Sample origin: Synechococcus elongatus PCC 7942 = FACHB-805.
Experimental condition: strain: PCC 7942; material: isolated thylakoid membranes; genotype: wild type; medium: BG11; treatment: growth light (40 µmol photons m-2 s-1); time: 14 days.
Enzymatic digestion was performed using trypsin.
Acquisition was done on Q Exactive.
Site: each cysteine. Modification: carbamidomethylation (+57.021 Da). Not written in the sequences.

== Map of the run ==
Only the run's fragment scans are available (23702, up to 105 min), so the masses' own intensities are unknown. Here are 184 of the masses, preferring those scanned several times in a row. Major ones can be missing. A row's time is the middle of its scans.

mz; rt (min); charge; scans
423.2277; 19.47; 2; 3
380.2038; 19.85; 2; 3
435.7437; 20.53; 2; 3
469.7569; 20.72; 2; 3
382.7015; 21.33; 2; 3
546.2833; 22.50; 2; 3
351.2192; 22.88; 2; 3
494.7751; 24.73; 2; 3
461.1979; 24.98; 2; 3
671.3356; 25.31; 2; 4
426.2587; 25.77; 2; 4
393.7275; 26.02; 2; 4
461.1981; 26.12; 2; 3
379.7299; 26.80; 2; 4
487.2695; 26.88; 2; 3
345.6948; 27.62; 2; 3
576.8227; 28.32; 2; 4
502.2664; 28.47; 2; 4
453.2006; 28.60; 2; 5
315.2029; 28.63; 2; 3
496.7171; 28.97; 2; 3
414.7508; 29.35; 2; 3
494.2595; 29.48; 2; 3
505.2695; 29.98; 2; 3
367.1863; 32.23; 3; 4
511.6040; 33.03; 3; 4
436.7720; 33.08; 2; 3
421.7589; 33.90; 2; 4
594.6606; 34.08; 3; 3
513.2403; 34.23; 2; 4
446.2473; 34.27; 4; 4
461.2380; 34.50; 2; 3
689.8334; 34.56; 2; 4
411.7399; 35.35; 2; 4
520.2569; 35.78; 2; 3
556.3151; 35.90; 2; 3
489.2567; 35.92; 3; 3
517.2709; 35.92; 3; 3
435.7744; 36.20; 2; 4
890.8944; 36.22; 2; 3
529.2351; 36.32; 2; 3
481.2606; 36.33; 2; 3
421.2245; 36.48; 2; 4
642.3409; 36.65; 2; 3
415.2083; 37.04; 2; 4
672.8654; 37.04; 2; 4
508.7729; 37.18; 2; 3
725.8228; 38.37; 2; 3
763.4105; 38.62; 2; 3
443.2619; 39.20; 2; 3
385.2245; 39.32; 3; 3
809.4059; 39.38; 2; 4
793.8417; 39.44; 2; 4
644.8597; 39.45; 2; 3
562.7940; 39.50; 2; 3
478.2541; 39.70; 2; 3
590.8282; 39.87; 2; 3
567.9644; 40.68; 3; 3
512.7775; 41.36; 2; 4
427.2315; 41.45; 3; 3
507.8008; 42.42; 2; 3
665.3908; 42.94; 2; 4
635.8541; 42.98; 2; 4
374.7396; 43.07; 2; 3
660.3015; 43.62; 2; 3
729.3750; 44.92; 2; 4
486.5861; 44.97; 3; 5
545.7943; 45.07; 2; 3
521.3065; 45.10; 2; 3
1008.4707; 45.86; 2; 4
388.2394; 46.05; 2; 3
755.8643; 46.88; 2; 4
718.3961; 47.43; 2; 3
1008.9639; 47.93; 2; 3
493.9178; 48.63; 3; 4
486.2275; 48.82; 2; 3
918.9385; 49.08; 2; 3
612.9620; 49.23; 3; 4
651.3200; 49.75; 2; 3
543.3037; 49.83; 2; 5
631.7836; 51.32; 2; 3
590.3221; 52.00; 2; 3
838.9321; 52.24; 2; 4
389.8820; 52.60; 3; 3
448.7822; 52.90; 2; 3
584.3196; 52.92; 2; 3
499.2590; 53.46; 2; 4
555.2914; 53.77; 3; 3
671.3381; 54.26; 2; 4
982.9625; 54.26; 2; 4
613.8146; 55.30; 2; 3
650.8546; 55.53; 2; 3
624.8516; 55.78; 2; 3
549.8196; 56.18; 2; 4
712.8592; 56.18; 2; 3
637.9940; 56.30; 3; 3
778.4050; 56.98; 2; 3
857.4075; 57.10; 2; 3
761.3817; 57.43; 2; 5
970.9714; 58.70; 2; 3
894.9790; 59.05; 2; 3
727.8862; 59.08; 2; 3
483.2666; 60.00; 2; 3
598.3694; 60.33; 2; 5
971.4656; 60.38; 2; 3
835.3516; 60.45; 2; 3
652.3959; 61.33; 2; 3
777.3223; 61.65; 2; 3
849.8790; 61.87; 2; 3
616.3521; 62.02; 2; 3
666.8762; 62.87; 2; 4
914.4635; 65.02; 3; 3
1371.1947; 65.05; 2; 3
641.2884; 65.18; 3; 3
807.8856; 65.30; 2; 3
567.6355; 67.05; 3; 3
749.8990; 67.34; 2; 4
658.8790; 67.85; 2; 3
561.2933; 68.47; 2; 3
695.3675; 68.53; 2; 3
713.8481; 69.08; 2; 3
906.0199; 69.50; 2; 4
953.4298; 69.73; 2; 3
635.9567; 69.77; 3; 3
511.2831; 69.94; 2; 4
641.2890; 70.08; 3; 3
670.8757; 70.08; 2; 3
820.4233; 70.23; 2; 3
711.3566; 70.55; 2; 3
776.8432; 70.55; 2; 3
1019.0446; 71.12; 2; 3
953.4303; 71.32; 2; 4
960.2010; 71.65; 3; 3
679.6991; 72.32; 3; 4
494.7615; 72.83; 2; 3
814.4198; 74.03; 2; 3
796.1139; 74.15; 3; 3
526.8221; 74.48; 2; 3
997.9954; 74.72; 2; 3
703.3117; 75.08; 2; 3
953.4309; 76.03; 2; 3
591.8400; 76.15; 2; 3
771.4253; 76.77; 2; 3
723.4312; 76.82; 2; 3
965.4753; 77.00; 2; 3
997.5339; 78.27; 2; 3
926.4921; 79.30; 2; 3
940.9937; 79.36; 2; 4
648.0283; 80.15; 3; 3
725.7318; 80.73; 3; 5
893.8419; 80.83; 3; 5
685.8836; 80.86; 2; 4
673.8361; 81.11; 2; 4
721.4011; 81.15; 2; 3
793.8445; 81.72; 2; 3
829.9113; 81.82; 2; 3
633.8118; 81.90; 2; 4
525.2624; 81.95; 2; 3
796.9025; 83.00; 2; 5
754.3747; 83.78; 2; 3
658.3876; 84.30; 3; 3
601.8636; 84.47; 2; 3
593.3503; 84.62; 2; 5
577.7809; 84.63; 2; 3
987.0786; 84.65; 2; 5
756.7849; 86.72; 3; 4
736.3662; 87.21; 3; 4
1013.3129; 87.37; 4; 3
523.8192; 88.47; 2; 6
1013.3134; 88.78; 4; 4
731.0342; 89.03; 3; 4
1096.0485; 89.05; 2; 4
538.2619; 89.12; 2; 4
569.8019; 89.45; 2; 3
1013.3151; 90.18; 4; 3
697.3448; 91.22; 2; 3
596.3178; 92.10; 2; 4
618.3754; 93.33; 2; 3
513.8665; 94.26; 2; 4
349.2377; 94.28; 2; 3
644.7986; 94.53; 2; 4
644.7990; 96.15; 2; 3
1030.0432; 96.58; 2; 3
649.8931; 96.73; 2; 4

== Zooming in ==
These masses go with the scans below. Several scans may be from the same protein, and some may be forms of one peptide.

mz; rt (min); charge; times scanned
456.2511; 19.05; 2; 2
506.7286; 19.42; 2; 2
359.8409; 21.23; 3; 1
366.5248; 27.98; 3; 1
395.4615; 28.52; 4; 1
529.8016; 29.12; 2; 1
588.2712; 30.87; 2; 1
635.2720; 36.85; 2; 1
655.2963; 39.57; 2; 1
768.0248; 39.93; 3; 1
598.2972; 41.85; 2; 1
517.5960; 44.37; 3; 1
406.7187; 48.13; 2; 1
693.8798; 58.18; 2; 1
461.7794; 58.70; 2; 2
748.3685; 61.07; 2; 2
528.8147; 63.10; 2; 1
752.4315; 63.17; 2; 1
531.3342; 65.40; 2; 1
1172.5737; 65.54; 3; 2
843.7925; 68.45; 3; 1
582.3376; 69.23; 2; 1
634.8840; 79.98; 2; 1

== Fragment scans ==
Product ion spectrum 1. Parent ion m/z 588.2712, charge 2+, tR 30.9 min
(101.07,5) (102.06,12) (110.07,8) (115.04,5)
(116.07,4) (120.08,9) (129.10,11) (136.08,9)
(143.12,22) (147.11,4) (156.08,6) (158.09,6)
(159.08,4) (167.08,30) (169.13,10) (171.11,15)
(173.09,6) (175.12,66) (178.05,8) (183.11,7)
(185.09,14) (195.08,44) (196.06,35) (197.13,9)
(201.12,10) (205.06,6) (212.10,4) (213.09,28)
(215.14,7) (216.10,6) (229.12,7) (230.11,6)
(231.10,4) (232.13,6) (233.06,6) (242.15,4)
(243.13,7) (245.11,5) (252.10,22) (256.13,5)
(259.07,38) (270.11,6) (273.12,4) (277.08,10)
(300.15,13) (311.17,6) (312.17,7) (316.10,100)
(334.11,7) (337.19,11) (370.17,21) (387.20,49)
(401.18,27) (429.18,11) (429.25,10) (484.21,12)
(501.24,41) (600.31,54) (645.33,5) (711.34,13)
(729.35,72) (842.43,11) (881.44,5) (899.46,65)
Top candidate: EM[Oxidation]GLEVNPDR (prob. 0.99)
Fragment ions: a(1) = 102.06 | GL-CO internal = 143.12 | y(1)-NH3 = 158.09 | GL internal = 171.11 | y(1) = 175.12 | EV-CO internal = 201.12 | M[Oxidation]G internal = 205.06 | NP internal = 212.10 | b(2)-CH4SO = 213.09 | LE-CO internal = 215.14 | EV internal = 229.12 | LE internal = 243.13 | b(2)-H2O = 259.07 | b(3)-CH4SO = 270.11 | y(2)-NH3 = 273.12 | b(2) = 277.08 | GLE internal = 300.15 | VNP internal = 311.17 | b(3)-H2O = 316.10 | b(3) = 334.11 | y(3)-NH3 = 370.17 | y(3) = 387.20 | b(4)-H2O = 429.18 | y(4)-NH3 = 484.21 | y(4) = 501.24 | y(5) = 600.31 | y(6)-H2O = 711.34 | y(6) = 729.35 | y(7) = 842.43 | y(8)-H2O = 881.44 | y(8) = 899.46

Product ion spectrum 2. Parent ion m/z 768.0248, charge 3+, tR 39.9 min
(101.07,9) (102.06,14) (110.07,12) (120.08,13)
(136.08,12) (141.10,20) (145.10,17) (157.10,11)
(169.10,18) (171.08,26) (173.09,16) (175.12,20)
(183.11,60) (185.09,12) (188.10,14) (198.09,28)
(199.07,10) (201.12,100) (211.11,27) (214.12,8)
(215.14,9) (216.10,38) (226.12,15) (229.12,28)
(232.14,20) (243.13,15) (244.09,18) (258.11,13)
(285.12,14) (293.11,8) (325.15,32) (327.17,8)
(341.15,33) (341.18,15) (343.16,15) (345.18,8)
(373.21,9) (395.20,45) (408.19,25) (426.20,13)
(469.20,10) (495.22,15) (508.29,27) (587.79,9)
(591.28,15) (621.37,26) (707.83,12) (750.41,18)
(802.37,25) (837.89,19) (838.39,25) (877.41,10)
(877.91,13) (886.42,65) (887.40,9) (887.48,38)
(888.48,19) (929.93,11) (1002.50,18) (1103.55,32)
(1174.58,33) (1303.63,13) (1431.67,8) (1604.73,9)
Top candidate: EVNTSPAGDQEATDHELIYGR (prob. 0.99)
Fragment ions: imm Q = 101.07 | a(1) = 102.06 | imm H = 110.07 | imm Y = 136.08 | PA-CO internal = 141.10 | AT-CO internal = 145.10 | SP-CO internal = 157.10 | PA internal = 169.10 | AT internal = 173.09 | y(1) = 175.12 | SP internal = 185.09 | NT-CO internal = 188.10 | NT-H2O internal = 198.09 | a(2) = 201.12 | b(2)-H2O = 211.11 | VN internal = 214.12 | EL-CO internal = 215.14 | NT internal = 216.10 | PAG internal = 226.12 | b(2) = 229.12 | y(2) = 232.14 | EL internal = 243.13 | DQ internal = 244.09 | QE internal = 258.11 | b(3)-H2O = 325.15 | PAGD internal = 341.15 | b(3) = 343.16 | y(3) = 395.20 | b(4)-H2O = 426.20 | PAGDQ internal = 469.20 | DHEL internal = 495.22 | y(4) = 508.29 | y(10)^2 = 587.79 | y(5) = 621.37 | y(12)-NH3^2 = 707.83 | y(6) = 750.41 | y(14)^2 = 802.37 | y(15)^2 = 837.89 | y(15)^2 isotope = 838.39 | y(16)-H2O^2 = 877.41 | y(16)-H2O^2 isotope = 877.91 | y(16)^2 = 886.42 | y(17)^2 = 929.93 | y(8) = 1002.50 | y(9) = 1103.55 | y(10) = 1174.58 | y(11) = 1303.63 | y(12) = 1431.67

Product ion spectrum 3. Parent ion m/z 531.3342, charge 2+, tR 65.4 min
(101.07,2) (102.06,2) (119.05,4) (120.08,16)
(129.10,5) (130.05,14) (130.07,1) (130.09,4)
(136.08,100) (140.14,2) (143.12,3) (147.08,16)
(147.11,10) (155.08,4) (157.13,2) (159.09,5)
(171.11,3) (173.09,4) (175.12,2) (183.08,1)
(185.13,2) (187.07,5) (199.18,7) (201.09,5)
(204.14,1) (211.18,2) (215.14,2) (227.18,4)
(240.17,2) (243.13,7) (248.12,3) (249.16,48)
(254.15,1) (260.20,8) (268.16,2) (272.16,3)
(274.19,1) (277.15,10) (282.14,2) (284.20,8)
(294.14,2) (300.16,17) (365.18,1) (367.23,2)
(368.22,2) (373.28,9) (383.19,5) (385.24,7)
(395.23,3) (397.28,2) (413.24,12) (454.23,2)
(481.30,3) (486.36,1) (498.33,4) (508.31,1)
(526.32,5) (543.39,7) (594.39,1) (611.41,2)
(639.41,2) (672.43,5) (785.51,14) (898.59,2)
Top candidate: YLLEGILLK (prob. 0.99)
Fragment ions: imm E = 102.06 | y(1)-H2O = 129.10 | y(1)-NH3 = 130.09 | imm Y = 136.08 | GI-CO internal = 143.12 | y(1) = 147.11 | GI internal = 171.11 | EG internal = 187.07 | LL-CO internal = 199.18 | LE-CO internal = 215.14 | LL internal = 227.18 | LE internal = 243.13 | a(2) = 249.16 | y(2) = 260.20 | b(2) = 277.15 | LEG-H2O internal = 282.14 | GIL internal = 284.20 | LEG internal = 300.16 | y(3) = 373.28 | GILL internal = 397.28 | LLEG internal = 413.24 | y(4) = 486.36 | y(5) = 543.39 | y(6) = 672.43 | y(7) = 785.51 | y(8) = 898.59

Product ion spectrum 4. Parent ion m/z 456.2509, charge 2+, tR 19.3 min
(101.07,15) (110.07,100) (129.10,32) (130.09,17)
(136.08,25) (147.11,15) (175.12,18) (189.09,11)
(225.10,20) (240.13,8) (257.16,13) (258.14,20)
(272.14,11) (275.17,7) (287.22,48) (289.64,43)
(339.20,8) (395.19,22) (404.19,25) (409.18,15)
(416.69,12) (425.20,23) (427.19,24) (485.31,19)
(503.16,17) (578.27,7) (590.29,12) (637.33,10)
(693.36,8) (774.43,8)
Top candidate: HSTTPLQK (prob. 0.95)
Fragment ions: imm Q = 101.07 | imm H = 110.07 | y(1)-H2O = 129.10 | y(1)-NH3 = 130.09 | y(1) = 147.11 | ST internal = 189.09 | b(2) = 225.10 | y(2)-H2O = 257.16 | y(2)-NH3 = 258.14 | y(2) = 275.17 | PLQ internal = 339.20 | b(4)-H2O = 409.18 | b(4) = 427.19 | y(4) = 485.31 | b(6) = 637.33 | y(7) = 774.43

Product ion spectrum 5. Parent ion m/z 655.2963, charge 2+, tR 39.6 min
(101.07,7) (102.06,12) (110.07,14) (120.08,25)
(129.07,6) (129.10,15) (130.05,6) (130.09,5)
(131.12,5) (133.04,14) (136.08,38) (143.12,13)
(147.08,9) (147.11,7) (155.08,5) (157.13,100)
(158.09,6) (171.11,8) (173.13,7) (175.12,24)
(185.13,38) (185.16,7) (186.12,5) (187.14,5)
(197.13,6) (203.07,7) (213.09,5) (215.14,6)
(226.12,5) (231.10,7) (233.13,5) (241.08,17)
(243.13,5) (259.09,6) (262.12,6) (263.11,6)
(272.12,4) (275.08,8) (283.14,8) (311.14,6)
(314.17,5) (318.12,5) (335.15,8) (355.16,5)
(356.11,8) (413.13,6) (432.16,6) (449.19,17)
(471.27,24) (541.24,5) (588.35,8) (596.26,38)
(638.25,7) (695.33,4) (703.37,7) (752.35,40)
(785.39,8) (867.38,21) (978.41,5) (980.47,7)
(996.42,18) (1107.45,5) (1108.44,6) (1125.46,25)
Top candidate: AIEEDGVFNCR (prob. 0.99)
Fragment ions: imm E = 102.06 | imm F = 120.08 | imm C(cam) = 133.04 | a(2) = 157.13 | y(1)-NH3 = 158.09 | y(1) = 175.12 | b(2) = 185.13 | IE-CO internal = 215.14 | EE-CO internal = 231.10 | EE-H2O internal = 241.08 | IE internal = 243.13 | EE internal = 259.09 | FN internal = 262.12 | DGV internal = 272.12 | NC internal = 275.08 | b(3) = 314.17 | y(2)-NH3 = 318.12 | y(2) = 335.15 | y(3)-NH3 = 432.16 | y(3) = 449.19 | y(4) = 596.26 | y(5) = 695.33 | y(6) = 752.35 | y(7) = 867.38 | y(8)-H2O = 978.41 | y(8) = 996.42 | y(9)-H2O = 1107.45 | y(9)-NH3 = 1108.44 | y(9) = 1125.46

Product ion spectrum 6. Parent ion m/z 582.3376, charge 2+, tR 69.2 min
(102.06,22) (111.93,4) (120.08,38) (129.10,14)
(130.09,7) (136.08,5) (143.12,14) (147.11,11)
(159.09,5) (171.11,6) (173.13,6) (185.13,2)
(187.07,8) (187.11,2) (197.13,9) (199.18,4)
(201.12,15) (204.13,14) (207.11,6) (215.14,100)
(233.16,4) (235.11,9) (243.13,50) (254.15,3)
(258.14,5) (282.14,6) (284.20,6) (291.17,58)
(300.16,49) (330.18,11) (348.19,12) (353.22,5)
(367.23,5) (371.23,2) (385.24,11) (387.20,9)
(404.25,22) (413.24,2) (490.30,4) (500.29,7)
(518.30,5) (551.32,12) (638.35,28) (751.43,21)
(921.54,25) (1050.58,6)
Top candidate: LEGLLSFISGK (prob. 0.99)
Fragment ions: imm E = 102.06 | imm F = 120.08 | y(1)-H2O = 129.10 | y(1)-NH3 = 130.09 | GL-CO internal = 143.12 | y(1) = 147.11 | GL internal = 171.11 | LS-CO internal = 173.13 | EG internal = 187.07 | y(2)-NH3 = 187.11 | LS internal = 201.12 | y(2) = 204.13 | SF-CO internal = 207.11 | a(2) = 215.14 | SF internal = 235.11 | b(2) = 243.13 | ISG internal = 258.14 | b(3)-H2O = 282.14 | GLL internal = 284.20 | y(3) = 291.17 | b(3) = 300.16 | LSF-H2O internal = 330.18 | LSF internal = 348.19 | GLLS internal = 371.23 | a(4) = 385.24 | y(4) = 404.25 | b(4) = 413.24 | y(5) = 551.32 | y(6) = 638.35 | y(7) = 751.43 | y(9) = 921.54 | y(10) = 1050.58

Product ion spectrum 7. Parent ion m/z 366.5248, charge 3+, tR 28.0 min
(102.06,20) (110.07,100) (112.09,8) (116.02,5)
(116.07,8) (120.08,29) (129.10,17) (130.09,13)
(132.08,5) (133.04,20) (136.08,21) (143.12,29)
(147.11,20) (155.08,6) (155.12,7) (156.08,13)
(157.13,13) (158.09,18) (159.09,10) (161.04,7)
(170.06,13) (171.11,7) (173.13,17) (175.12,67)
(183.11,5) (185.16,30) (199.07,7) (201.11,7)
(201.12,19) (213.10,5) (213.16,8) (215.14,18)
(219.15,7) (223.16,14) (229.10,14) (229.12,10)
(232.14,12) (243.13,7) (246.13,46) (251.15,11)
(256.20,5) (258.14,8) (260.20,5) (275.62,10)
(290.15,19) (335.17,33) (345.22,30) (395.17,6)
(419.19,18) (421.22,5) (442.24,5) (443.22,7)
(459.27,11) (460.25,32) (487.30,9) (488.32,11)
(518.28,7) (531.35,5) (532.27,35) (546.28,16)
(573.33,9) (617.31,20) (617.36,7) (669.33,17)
Top candidate: VESLHIEDR (prob. 0.99)
Fragment ions: imm E = 102.06 | imm H = 110.07 | imm R-NH3 = 112.09 | y(1)-NH3 = 158.09 | y(1) = 175.12 | a(2) = 201.12 | b(2) = 229.12 | y(2) = 290.15 | y(5)^2 = 335.17 | y(3) = 419.19 | y(4) = 532.27 | y(5) = 669.33

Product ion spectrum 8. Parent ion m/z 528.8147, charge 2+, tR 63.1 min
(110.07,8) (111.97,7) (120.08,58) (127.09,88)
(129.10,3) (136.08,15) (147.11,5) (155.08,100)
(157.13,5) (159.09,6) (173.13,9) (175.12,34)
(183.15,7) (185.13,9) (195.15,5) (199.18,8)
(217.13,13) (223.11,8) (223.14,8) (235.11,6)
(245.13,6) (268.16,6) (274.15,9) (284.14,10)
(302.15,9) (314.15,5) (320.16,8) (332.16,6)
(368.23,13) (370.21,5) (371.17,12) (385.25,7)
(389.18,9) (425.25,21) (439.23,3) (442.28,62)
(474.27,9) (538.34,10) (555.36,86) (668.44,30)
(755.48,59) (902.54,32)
Top candidate: unidentified

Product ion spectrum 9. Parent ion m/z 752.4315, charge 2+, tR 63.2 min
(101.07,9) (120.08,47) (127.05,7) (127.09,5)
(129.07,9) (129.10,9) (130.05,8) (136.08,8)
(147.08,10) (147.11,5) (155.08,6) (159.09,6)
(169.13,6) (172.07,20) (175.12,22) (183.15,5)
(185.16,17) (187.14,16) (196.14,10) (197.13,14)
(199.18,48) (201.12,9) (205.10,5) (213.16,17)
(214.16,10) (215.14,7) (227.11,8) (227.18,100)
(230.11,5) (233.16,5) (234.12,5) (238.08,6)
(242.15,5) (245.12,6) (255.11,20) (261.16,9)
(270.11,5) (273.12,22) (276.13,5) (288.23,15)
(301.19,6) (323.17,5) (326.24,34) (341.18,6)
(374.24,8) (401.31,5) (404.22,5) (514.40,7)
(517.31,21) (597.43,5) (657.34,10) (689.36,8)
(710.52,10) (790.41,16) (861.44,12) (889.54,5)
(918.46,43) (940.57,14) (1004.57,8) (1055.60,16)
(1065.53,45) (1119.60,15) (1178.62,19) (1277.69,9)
Top candidate: no peptide assigned

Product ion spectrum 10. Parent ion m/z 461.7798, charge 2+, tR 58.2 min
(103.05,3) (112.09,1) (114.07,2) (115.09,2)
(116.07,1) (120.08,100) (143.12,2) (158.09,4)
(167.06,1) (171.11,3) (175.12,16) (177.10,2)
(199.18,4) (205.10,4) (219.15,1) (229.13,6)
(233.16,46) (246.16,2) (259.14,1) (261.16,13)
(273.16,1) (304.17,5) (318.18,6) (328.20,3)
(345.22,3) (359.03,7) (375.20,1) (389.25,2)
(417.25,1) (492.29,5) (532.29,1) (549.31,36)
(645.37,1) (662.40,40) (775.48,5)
Top candidate: FLIGFVAR (prob. 0.99)
Fragment ions: imm R-NH3 = 112.09 | imm F = 120.08 | IG-CO internal = 143.12 | y(1)-NH3 = 158.09 | IG internal = 171.11 | y(1) = 175.12 | GF-CO internal = 177.10 | GF internal = 205.10 | y(2)-NH3 = 229.13 | a(2) = 233.16 | y(2) = 246.16 | b(2) = 261.16 | GFV internal = 304.17 | IGF internal = 318.18 | y(3)-NH3 = 328.20 | y(3) = 345.22 | GFVA internal = 375.20 | IGFV internal = 417.25 | y(4) = 492.29 | y(5)-NH3 = 532.29 | y(5) = 549.31 | y(6)-NH3 = 645.37 | y(6) = 662.40 | y(7) = 775.48

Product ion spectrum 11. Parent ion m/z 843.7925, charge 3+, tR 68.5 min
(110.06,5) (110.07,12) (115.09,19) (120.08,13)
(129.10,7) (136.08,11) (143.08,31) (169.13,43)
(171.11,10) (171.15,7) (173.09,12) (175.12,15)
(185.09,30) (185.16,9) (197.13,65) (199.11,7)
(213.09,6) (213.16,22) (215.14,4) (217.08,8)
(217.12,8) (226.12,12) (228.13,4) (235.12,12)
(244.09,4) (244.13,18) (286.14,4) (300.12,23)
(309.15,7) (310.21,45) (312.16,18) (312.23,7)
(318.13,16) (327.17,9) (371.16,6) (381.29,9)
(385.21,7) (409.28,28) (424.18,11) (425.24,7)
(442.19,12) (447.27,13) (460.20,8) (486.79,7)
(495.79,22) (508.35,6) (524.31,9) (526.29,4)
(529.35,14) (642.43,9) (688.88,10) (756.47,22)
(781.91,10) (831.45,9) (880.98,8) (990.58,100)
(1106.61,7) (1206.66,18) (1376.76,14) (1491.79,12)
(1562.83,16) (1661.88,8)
Top candidate: AATTDPVIVVADGITDPHNLGAIIR (prob. 0.99)
Fragment ions: imm H = 110.07 | a(2) = 115.09 | b(2) = 143.08 | PV-CO internal = 169.13 | VA internal = 171.11 | AT internal = 173.09 | y(1) = 175.12 | DP-CO internal = 185.09 | VI-CO internal = 185.16 | PV internal = 197.13 | DP internal = 213.09 | VI internal = 213.16 | IT internal = 215.14 | TD internal = 217.08 | b(3)-H2O = 226.12 | NL internal = 228.13 | PH internal = 235.12 | ADG internal = 244.09 | b(3) = 244.13 | VAD internal = 286.14 | TTD-H2O internal = 300.12 | PVI internal = 310.21 | DPV internal = 312.16 | VIV internal = 312.23 | TTD internal = 318.13 | b(4)-H2O = 327.17 | VVAD internal = 385.21 | PVIV internal = 409.28 | DPVI internal = 425.24 | b(5)-H2O = 442.19 | y(8)^2 = 447.27 | b(5) = 460.20 | y(9)^2 = 495.79 | PVIVV internal = 508.35 | y(5) = 529.35 | y(6) = 642.43 | y(13)^2 = 688.88 | y(7) = 756.47 | y(15)^2 = 781.91 | y(16)^2 = 831.45 | y(17)^2 = 880.98 | y(9) = 990.58 | y(11) = 1206.66 | y(13) = 1376.76 | y(14) = 1491.79 | y(15) = 1562.83 | y(16) = 1661.88

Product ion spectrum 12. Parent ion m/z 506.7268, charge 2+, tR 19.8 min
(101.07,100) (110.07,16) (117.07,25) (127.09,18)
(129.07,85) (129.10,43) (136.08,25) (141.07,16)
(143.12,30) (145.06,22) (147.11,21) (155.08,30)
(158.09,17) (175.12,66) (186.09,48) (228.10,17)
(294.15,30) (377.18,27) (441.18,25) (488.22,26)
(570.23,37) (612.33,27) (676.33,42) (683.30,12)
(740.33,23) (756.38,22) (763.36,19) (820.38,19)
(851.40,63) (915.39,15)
Top candidate: GAGSGIEM[Oxidation]M[Oxidation]K (prob. 0.99)
Fragment ions: a(2) = 101.07 | GS-CO internal = 117.07 | b(2) = 129.07 | y(1)-H2O = 129.10 | GS internal = 145.06 | y(1) = 147.11 | a(3) = 158.09 | b(3) = 186.09 | y(2) = 294.15 | y(3)-CH4SO = 377.18 | y(3) = 441.18 | y(4) = 570.23 | y(6)-CH4SO = 676.33 | y(5) = 683.30 | y(6) = 740.33 | y(7)-CH4SO = 763.36 | y(8)-CH4SO = 820.38

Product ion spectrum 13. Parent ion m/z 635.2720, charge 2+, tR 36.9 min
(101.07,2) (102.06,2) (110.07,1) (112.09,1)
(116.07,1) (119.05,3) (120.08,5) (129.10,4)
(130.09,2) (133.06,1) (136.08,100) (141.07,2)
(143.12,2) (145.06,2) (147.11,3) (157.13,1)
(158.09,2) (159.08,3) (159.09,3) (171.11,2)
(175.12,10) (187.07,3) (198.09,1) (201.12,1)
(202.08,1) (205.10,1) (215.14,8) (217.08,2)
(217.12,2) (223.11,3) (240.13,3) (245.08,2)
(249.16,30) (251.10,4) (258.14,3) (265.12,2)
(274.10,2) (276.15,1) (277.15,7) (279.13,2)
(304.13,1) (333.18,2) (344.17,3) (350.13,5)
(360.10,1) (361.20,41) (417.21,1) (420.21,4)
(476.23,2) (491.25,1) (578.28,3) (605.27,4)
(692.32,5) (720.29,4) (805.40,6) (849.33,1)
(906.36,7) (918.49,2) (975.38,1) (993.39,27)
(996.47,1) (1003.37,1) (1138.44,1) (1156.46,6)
Top candidate: IYSGEDEDWR (prob. 0.99)
Fragment ions: imm E = 102.06 | imm R-NH3 = 112.09 | imm Y = 136.08 | SG internal = 145.06 | y(1)-NH3 = 158.09 | GE-CO internal = 159.08 | imm W = 159.09 | y(1) = 175.12 | GE internal = 187.07 | ED-CO internal = 217.08 | YS-CO internal = 223.11 | ED internal = 245.08 | a(2) = 249.16 | YS internal = 251.10 | SGE internal = 274.10 | b(2) = 277.15 | y(2)-NH3 = 344.17 | DED internal = 360.10 | y(2) = 361.20 | y(3) = 476.23 | y(4) = 605.27 | y(5) = 720.29 | y(6) = 849.33 | y(7) = 906.36 | y(8)-H2O = 975.38 | y(8) = 993.39 | y(9)-H2O = 1138.44 | y(9) = 1156.46

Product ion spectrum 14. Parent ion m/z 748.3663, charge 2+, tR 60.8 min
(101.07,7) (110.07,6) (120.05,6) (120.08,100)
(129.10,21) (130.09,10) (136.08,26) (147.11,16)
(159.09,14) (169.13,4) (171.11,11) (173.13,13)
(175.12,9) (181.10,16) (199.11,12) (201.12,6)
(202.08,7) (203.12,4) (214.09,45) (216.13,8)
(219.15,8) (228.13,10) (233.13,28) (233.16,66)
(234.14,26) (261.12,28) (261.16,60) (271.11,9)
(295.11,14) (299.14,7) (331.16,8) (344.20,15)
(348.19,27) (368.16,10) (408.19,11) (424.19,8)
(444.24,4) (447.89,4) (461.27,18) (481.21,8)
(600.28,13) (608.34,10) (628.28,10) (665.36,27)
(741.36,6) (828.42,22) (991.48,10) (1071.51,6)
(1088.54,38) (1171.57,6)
Top candidate: IFM[Oxidation]PYYGFLNSK (prob. 0.99)
Fragment ions: imm F = 120.08 | y(1)-H2O = 129.10 | y(1)-NH3 = 130.09 | imm Y = 136.08 | y(1) = 147.11 | NS internal = 202.08 | y(2)-H2O = 216.13 | LN internal = 228.13 | PY-CO internal = 233.13 | a(2) = 233.16 | y(2) = 234.14 | PY internal = 261.12 | b(2) = 261.16 | FM[Oxidation] internal = 295.11 | y(3)-NH3 = 331.16 | b(3)-CH4SO = 344.20 | y(3) = 348.19 | YGF internal = 368.16 | b(3) = 408.19 | PYY internal = 424.19 | y(4)-NH3 = 444.24 | y(4) = 461.27 | PYYG internal = 481.21 | y(5) = 608.34 | PYYGF internal = 628.28 | y(6) = 665.36 | PYYGFL internal = 741.36 | y(7) = 828.42 | y(8) = 991.48 | y(9)-NH3 = 1071.51 | y(9) = 1088.54

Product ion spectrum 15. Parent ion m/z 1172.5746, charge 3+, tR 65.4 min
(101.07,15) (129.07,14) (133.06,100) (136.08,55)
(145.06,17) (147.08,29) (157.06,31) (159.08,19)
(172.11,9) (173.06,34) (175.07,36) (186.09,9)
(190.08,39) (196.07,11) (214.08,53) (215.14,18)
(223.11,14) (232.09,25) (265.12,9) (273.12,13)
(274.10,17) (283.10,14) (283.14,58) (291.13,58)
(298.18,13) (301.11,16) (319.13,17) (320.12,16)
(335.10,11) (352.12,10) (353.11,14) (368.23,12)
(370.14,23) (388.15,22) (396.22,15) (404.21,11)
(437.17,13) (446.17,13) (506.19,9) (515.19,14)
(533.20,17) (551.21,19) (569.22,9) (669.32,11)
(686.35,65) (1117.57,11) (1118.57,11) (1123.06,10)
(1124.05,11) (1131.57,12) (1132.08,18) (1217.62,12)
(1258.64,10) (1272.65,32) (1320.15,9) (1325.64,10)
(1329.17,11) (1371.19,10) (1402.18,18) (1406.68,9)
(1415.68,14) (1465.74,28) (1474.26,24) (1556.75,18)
Top candidate: not identified

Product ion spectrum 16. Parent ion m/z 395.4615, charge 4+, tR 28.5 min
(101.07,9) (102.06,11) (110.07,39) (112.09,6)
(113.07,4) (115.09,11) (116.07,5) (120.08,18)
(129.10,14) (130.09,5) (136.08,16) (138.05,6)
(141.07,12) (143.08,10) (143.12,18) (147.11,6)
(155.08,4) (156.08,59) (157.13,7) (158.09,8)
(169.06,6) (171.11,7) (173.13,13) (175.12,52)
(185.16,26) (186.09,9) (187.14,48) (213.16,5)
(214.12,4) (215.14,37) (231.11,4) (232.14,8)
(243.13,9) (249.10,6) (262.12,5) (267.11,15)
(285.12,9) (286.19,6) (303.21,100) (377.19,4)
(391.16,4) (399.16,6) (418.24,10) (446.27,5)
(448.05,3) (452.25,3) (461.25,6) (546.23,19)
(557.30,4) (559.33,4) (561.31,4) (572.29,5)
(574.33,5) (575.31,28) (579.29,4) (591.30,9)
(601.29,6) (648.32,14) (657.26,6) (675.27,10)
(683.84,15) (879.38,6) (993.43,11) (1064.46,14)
Top candidate: IVANYDRDTLDKR (prob. 0.99)
Fragment ions: imm R-NH3 = 112.09 | imm Y = 136.08 | y(1)-NH3 = 158.09 | y(1) = 175.12 | a(2) = 185.16 | b(2) = 213.16 | y(2)-NH3 = 286.19 | y(2) = 303.21 | y(3) = 418.24 | y(7)^2 = 452.25 | b(10)-H2O^2 = 572.29 | y(9)^2 = 591.30 | y(10)^2 = 648.32 | y(11)^2 = 683.84

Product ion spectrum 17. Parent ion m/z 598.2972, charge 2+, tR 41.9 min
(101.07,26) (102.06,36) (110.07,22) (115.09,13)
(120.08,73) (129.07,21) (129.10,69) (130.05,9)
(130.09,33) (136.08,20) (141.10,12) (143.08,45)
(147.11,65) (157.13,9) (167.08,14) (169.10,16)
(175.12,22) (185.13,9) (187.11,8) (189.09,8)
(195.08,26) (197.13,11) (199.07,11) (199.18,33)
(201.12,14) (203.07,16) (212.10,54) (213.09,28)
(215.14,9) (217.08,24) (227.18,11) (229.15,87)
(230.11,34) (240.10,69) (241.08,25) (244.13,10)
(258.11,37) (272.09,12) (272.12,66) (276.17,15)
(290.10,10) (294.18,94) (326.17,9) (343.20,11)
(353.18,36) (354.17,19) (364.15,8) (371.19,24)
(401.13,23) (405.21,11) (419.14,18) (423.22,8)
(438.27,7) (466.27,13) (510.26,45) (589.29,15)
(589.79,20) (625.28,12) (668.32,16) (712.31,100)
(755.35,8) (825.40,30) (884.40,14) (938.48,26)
Top candidate: QELISDSEFK (prob. 0.99)
Fragment ions: a(1) = 101.07 | imm E = 102.06 | imm F = 120.08 | y(1)-H2O = 129.10 | y(1)-NH3 = 130.09 | y(1) = 147.11 | SE-CO internal = 189.09 | SE-H2O internal = 199.07 | LI-CO internal = 199.18 | IS internal = 201.12 | SD internal = 203.07 | SE internal = 217.08 | LI internal = 227.18 | a(2) = 230.11 | b(2)-H2O = 240.10 | b(2)-NH3 = 241.08 | b(2) = 258.11 | SDS-H2O internal = 272.09 | y(2)-H2O = 276.17 | SDS internal = 290.10 | y(2) = 294.18 | a(3) = 343.20 | b(3)-H2O = 353.18 | b(3)-NH3 = 354.17 | SEF internal = 364.15 | b(3) = 371.19 | y(3)-H2O = 405.21 | SDSE internal = 419.14 | y(3) = 423.22 | b(4)-H2O = 466.27 | y(4) = 510.26 | prec-H2O^2 = 589.29 | prec-H2O^2 isotope = 589.79 | y(5) = 625.28 | b(6)-H2O = 668.32 | y(6) = 712.31 | b(7)-H2O = 755.35 | y(7) = 825.40 | b(8)-H2O = 884.40 | y(8) = 938.48

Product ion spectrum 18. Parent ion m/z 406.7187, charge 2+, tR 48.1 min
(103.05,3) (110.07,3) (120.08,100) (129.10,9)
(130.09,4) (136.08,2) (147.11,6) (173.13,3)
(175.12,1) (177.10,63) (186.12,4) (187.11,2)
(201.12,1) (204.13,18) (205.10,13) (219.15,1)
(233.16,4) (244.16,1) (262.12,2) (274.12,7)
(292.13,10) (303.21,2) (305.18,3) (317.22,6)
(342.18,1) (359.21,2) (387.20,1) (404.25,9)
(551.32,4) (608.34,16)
Top candidate: GFGFSLGK (prob. 0.99)
Fragment ions: imm F = 120.08 | y(1)-H2O = 129.10 | y(1)-NH3 = 130.09 | y(1) = 147.11 | SL-CO internal = 173.13 | a(2) = 177.10 | y(2)-H2O = 186.12 | y(2)-NH3 = 187.11 | SL internal = 201.12 | y(2) = 204.13 | b(2) = 205.10 | b(3) = 262.12 | GFS-H2O internal = 274.12 | GFS internal = 292.13 | y(3) = 317.22 | y(4) = 404.25 | y(5) = 551.32 | y(6) = 608.34

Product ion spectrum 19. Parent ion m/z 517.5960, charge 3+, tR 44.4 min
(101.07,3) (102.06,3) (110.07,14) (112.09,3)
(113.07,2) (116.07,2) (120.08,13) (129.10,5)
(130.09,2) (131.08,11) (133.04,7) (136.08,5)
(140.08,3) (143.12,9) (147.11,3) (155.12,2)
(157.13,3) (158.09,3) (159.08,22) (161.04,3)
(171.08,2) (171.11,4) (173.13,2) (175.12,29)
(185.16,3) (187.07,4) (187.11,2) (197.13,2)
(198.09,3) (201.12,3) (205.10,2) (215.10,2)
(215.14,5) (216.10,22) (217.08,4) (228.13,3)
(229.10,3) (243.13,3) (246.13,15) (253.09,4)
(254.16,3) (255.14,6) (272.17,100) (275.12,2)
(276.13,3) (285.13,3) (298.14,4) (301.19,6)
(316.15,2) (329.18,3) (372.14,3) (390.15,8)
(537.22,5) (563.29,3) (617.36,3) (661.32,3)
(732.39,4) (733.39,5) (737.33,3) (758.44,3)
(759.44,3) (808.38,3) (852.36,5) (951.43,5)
Top candidate: TGGLVDTVFHHDPR (prob. 0.99)
Fragment ions: imm H = 110.07 | imm R-NH3 = 112.09 | imm F = 120.08 | a(2) = 131.08 | GL-CO internal = 143.12 | y(1)-NH3 = 158.09 | b(2) = 159.08 | GL internal = 171.11 | TV-CO internal = 173.13 | y(1) = 175.12 | VD-CO internal = 187.11 | b(3)-H2O = 198.09 | TV internal = 201.12 | VD internal = 215.10 | b(3) = 216.10 | DT internal = 217.08 | GGL internal = 228.13 | HD internal = 253.09 | y(2)-H2O = 254.16 | y(2)-NH3 = 255.14 | y(2) = 272.17 | HH internal = 275.12 | FH internal = 285.13 | VDT-H2O internal = 298.14 | a(4) = 301.19 | VDT internal = 316.15 | b(4) = 329.18 | HHD internal = 390.15 | FHHD internal = 537.22 | y(5) = 661.32 | y(6) = 808.38

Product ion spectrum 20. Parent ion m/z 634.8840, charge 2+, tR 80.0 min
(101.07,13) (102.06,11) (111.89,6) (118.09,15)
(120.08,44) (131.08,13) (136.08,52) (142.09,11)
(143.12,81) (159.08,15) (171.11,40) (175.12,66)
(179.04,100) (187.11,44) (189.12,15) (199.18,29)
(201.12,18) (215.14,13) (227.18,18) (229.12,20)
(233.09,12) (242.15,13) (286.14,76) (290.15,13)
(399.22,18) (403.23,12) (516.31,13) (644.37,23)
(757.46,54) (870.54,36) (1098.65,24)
Top candidate: GIDLLLQILDR (prob. 0.99)
Fragment ions: imm Q = 101.07 | a(2) = 143.12 | b(2) = 171.11 | y(1) = 175.12 | LL-CO internal = 199.18 | ID-CO internal = 201.12 | LL internal = 227.18 | ID internal = 229.12 | LQ internal = 242.15 | b(3) = 286.14 | y(2) = 290.15 | b(4) = 399.22 | y(3) = 403.23 | y(4) = 516.31 | y(5) = 644.37 | y(6) = 757.46 | y(7) = 870.54 | y(9) = 1098.65

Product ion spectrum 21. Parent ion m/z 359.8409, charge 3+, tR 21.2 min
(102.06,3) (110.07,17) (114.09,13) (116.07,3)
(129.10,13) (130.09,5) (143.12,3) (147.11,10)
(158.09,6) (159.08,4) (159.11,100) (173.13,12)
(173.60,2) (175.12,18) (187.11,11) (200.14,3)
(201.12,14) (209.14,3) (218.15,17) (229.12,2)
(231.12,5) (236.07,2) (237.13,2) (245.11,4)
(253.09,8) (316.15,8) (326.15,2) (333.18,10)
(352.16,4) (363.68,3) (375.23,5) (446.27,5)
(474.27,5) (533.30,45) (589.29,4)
Top candidate: DHVHDLGER (prob. 0.99)
Fragment ions: imm E = 102.06 | imm H = 110.07 | y(1)-NH3 = 158.09 | y(1) = 175.12 | b(4)^2 = 245.11 | b(2) = 253.09 | b(3) = 352.16 | y(6)^2 = 363.68 | y(4) = 474.27 | y(5) = 589.29

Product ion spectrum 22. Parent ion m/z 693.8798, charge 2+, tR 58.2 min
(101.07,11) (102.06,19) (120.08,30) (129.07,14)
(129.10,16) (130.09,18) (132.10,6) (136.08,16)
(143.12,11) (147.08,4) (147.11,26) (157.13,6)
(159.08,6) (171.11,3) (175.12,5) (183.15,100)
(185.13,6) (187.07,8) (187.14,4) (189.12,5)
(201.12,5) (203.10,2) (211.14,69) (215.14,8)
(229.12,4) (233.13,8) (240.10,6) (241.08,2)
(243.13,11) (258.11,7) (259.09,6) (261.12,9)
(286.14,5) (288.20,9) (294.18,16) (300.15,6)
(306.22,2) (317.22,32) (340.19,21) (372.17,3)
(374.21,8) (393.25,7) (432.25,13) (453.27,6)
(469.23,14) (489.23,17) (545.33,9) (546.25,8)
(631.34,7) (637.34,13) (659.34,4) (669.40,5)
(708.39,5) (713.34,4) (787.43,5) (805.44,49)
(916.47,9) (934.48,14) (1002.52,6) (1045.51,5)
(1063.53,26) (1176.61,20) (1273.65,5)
Top candidate: LPLEEPYLDGLK (prob. 0.99)
Fragment ions: imm E = 102.06 | y(1)-H2O = 129.10 | y(1)-NH3 = 130.09 | imm Y = 136.08 | GL-CO internal = 143.12 | y(1) = 147.11 | GL internal = 171.11 | a(2) = 183.15 | LD-CO internal = 201.12 | b(2) = 211.14 | LE-CO internal = 215.14 | LD internal = 229.12 | PY-CO internal = 233.13 | EE-H2O internal = 241.08 | LE internal = 243.13 | EE internal = 259.09 | PY internal = 261.12 | LDG internal = 286.14 | b(3)-H2O = 306.22 | y(3) = 317.22 | PLE internal = 340.19 | LEE internal = 372.17 | PYL internal = 374.21 | y(4) = 432.25 | b(4) = 453.27 | PLEE internal = 469.23 | PYLD internal = 489.23 | y(5) = 545.33 | PYLDG internal = 546.25 | y(11)^2 = 637.34 | PYLDGL internal = 659.34 | y(6) = 708.39 | y(7)-H2O = 787.43 | y(7) = 805.44 | y(8)-H2O = 916.47 | y(8) = 934.48 | y(9)-H2O = 1045.51 | y(9) = 1063.53 | y(10) = 1176.61 | y(11) = 1273.65

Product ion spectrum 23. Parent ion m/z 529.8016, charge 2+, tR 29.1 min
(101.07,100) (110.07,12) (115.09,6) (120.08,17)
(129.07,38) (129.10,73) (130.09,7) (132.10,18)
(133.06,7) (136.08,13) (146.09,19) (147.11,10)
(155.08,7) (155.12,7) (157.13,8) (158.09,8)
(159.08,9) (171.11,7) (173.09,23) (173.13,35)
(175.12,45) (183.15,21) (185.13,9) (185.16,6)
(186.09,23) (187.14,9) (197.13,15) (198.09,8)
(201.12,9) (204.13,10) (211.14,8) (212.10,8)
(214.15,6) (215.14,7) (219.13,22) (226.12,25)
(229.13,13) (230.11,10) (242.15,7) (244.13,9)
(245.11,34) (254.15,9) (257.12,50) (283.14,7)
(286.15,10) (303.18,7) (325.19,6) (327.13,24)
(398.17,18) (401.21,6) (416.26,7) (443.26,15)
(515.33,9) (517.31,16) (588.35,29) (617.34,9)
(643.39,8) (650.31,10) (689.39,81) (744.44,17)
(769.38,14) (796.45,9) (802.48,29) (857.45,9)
Top candidate: AGQITATIQR (prob. 0.99)
Fragment ions: a(2) = 101.07 | b(2) = 129.07 | y(1)-NH3 = 158.09 | y(1) = 175.12 | a(3) = 229.13 | b(3) = 257.12 | y(2)-NH3 = 286.15 | y(2) = 303.18 | y(3) = 416.26 | y(4) = 517.31 | y(5) = 588.35 | y(6) = 689.39 | y(7) = 802.48

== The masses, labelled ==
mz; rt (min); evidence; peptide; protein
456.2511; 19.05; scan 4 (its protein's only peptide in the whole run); HSTTPLQK; DUF3307 domain-containing protein (Q31L45) (rests on one peptide)
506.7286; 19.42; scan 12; GAGSGIEM[Oxidation]M[Oxidation]K; pepA
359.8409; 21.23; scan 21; DHVHDLGER; dps
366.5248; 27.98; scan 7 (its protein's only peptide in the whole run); VESLHIEDR; Uncharacterized FAD-dependent dehydrogenase (Q31NS7) (rests on one peptide)
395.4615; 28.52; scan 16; IVANYDRDTLDKR; glgA
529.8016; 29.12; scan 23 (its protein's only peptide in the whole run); AGQITATIQR; G domain-containing protein (Q31P36) (rests on one peptide)
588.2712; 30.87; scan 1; EM[Oxidation]GLEVNPDR; glgA
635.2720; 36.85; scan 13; IYSGEDEDWR; glgA
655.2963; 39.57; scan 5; AIEEDGVFNCR; dps
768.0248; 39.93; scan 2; EVNTSPAGDQEATDHELIYGR; RNA methyltransferase TrmH, group 3 (Q31LC0)
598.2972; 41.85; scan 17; QELISDSEFK; pepA
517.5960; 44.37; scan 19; TGGLVDTVFHHDPR; glgA
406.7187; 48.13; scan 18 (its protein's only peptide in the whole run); GFGFSLGK; Synpcc7942_0464 (rests on one peptide)
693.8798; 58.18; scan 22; LPLEEPYLDGLK; pepA
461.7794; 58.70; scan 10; FLIGFVAR; glgA
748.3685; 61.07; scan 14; IFM[Oxidation]PYYGFLNSK; glgA
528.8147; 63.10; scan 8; unlabelled; -
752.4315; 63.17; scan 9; unlabelled; -
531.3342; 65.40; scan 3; YLLEGILLK; dps
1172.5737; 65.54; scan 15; unlabelled; -
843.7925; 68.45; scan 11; AATTDPVIVVADGITDPHNLGAIIR; RNA methyltransferase TrmH, group 3 (Q31LC0)
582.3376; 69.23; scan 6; LEGLLSFISGK; glgA
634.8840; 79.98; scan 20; GIDLLLQILDR; glgA

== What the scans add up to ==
- Scans 1, 6, 10, 13, 14, 16, 19 and 20: 8 peptides of Glycogen synthase (glgA, Q935Y7). These scans cover residues 39-50, 95-104, 210-220, 241-253, 263-280, 286-296 and 379-392 of its 465 residues.
- Scans 2 and 11: 2 peptides of RNA methyltransferase TrmH, group 3 (Synpcc7942_2119, Q31LC0). These scans cover residues 227-247 and 330-354 of its 519 residues.
- Scans 3, 5 and 21: 3 peptides of DNA protection during starvation protein (dps, Q55024). These scans cover residues 74-82, 104-114 and 148-156 of its 176 residues.
- Scans 12, 17 and 22: 3 peptides of Probable cytosol aminopeptidase (pepA, O06865). These scans cover residues 47-56, 269-278 and 407-418 of its 486 residues.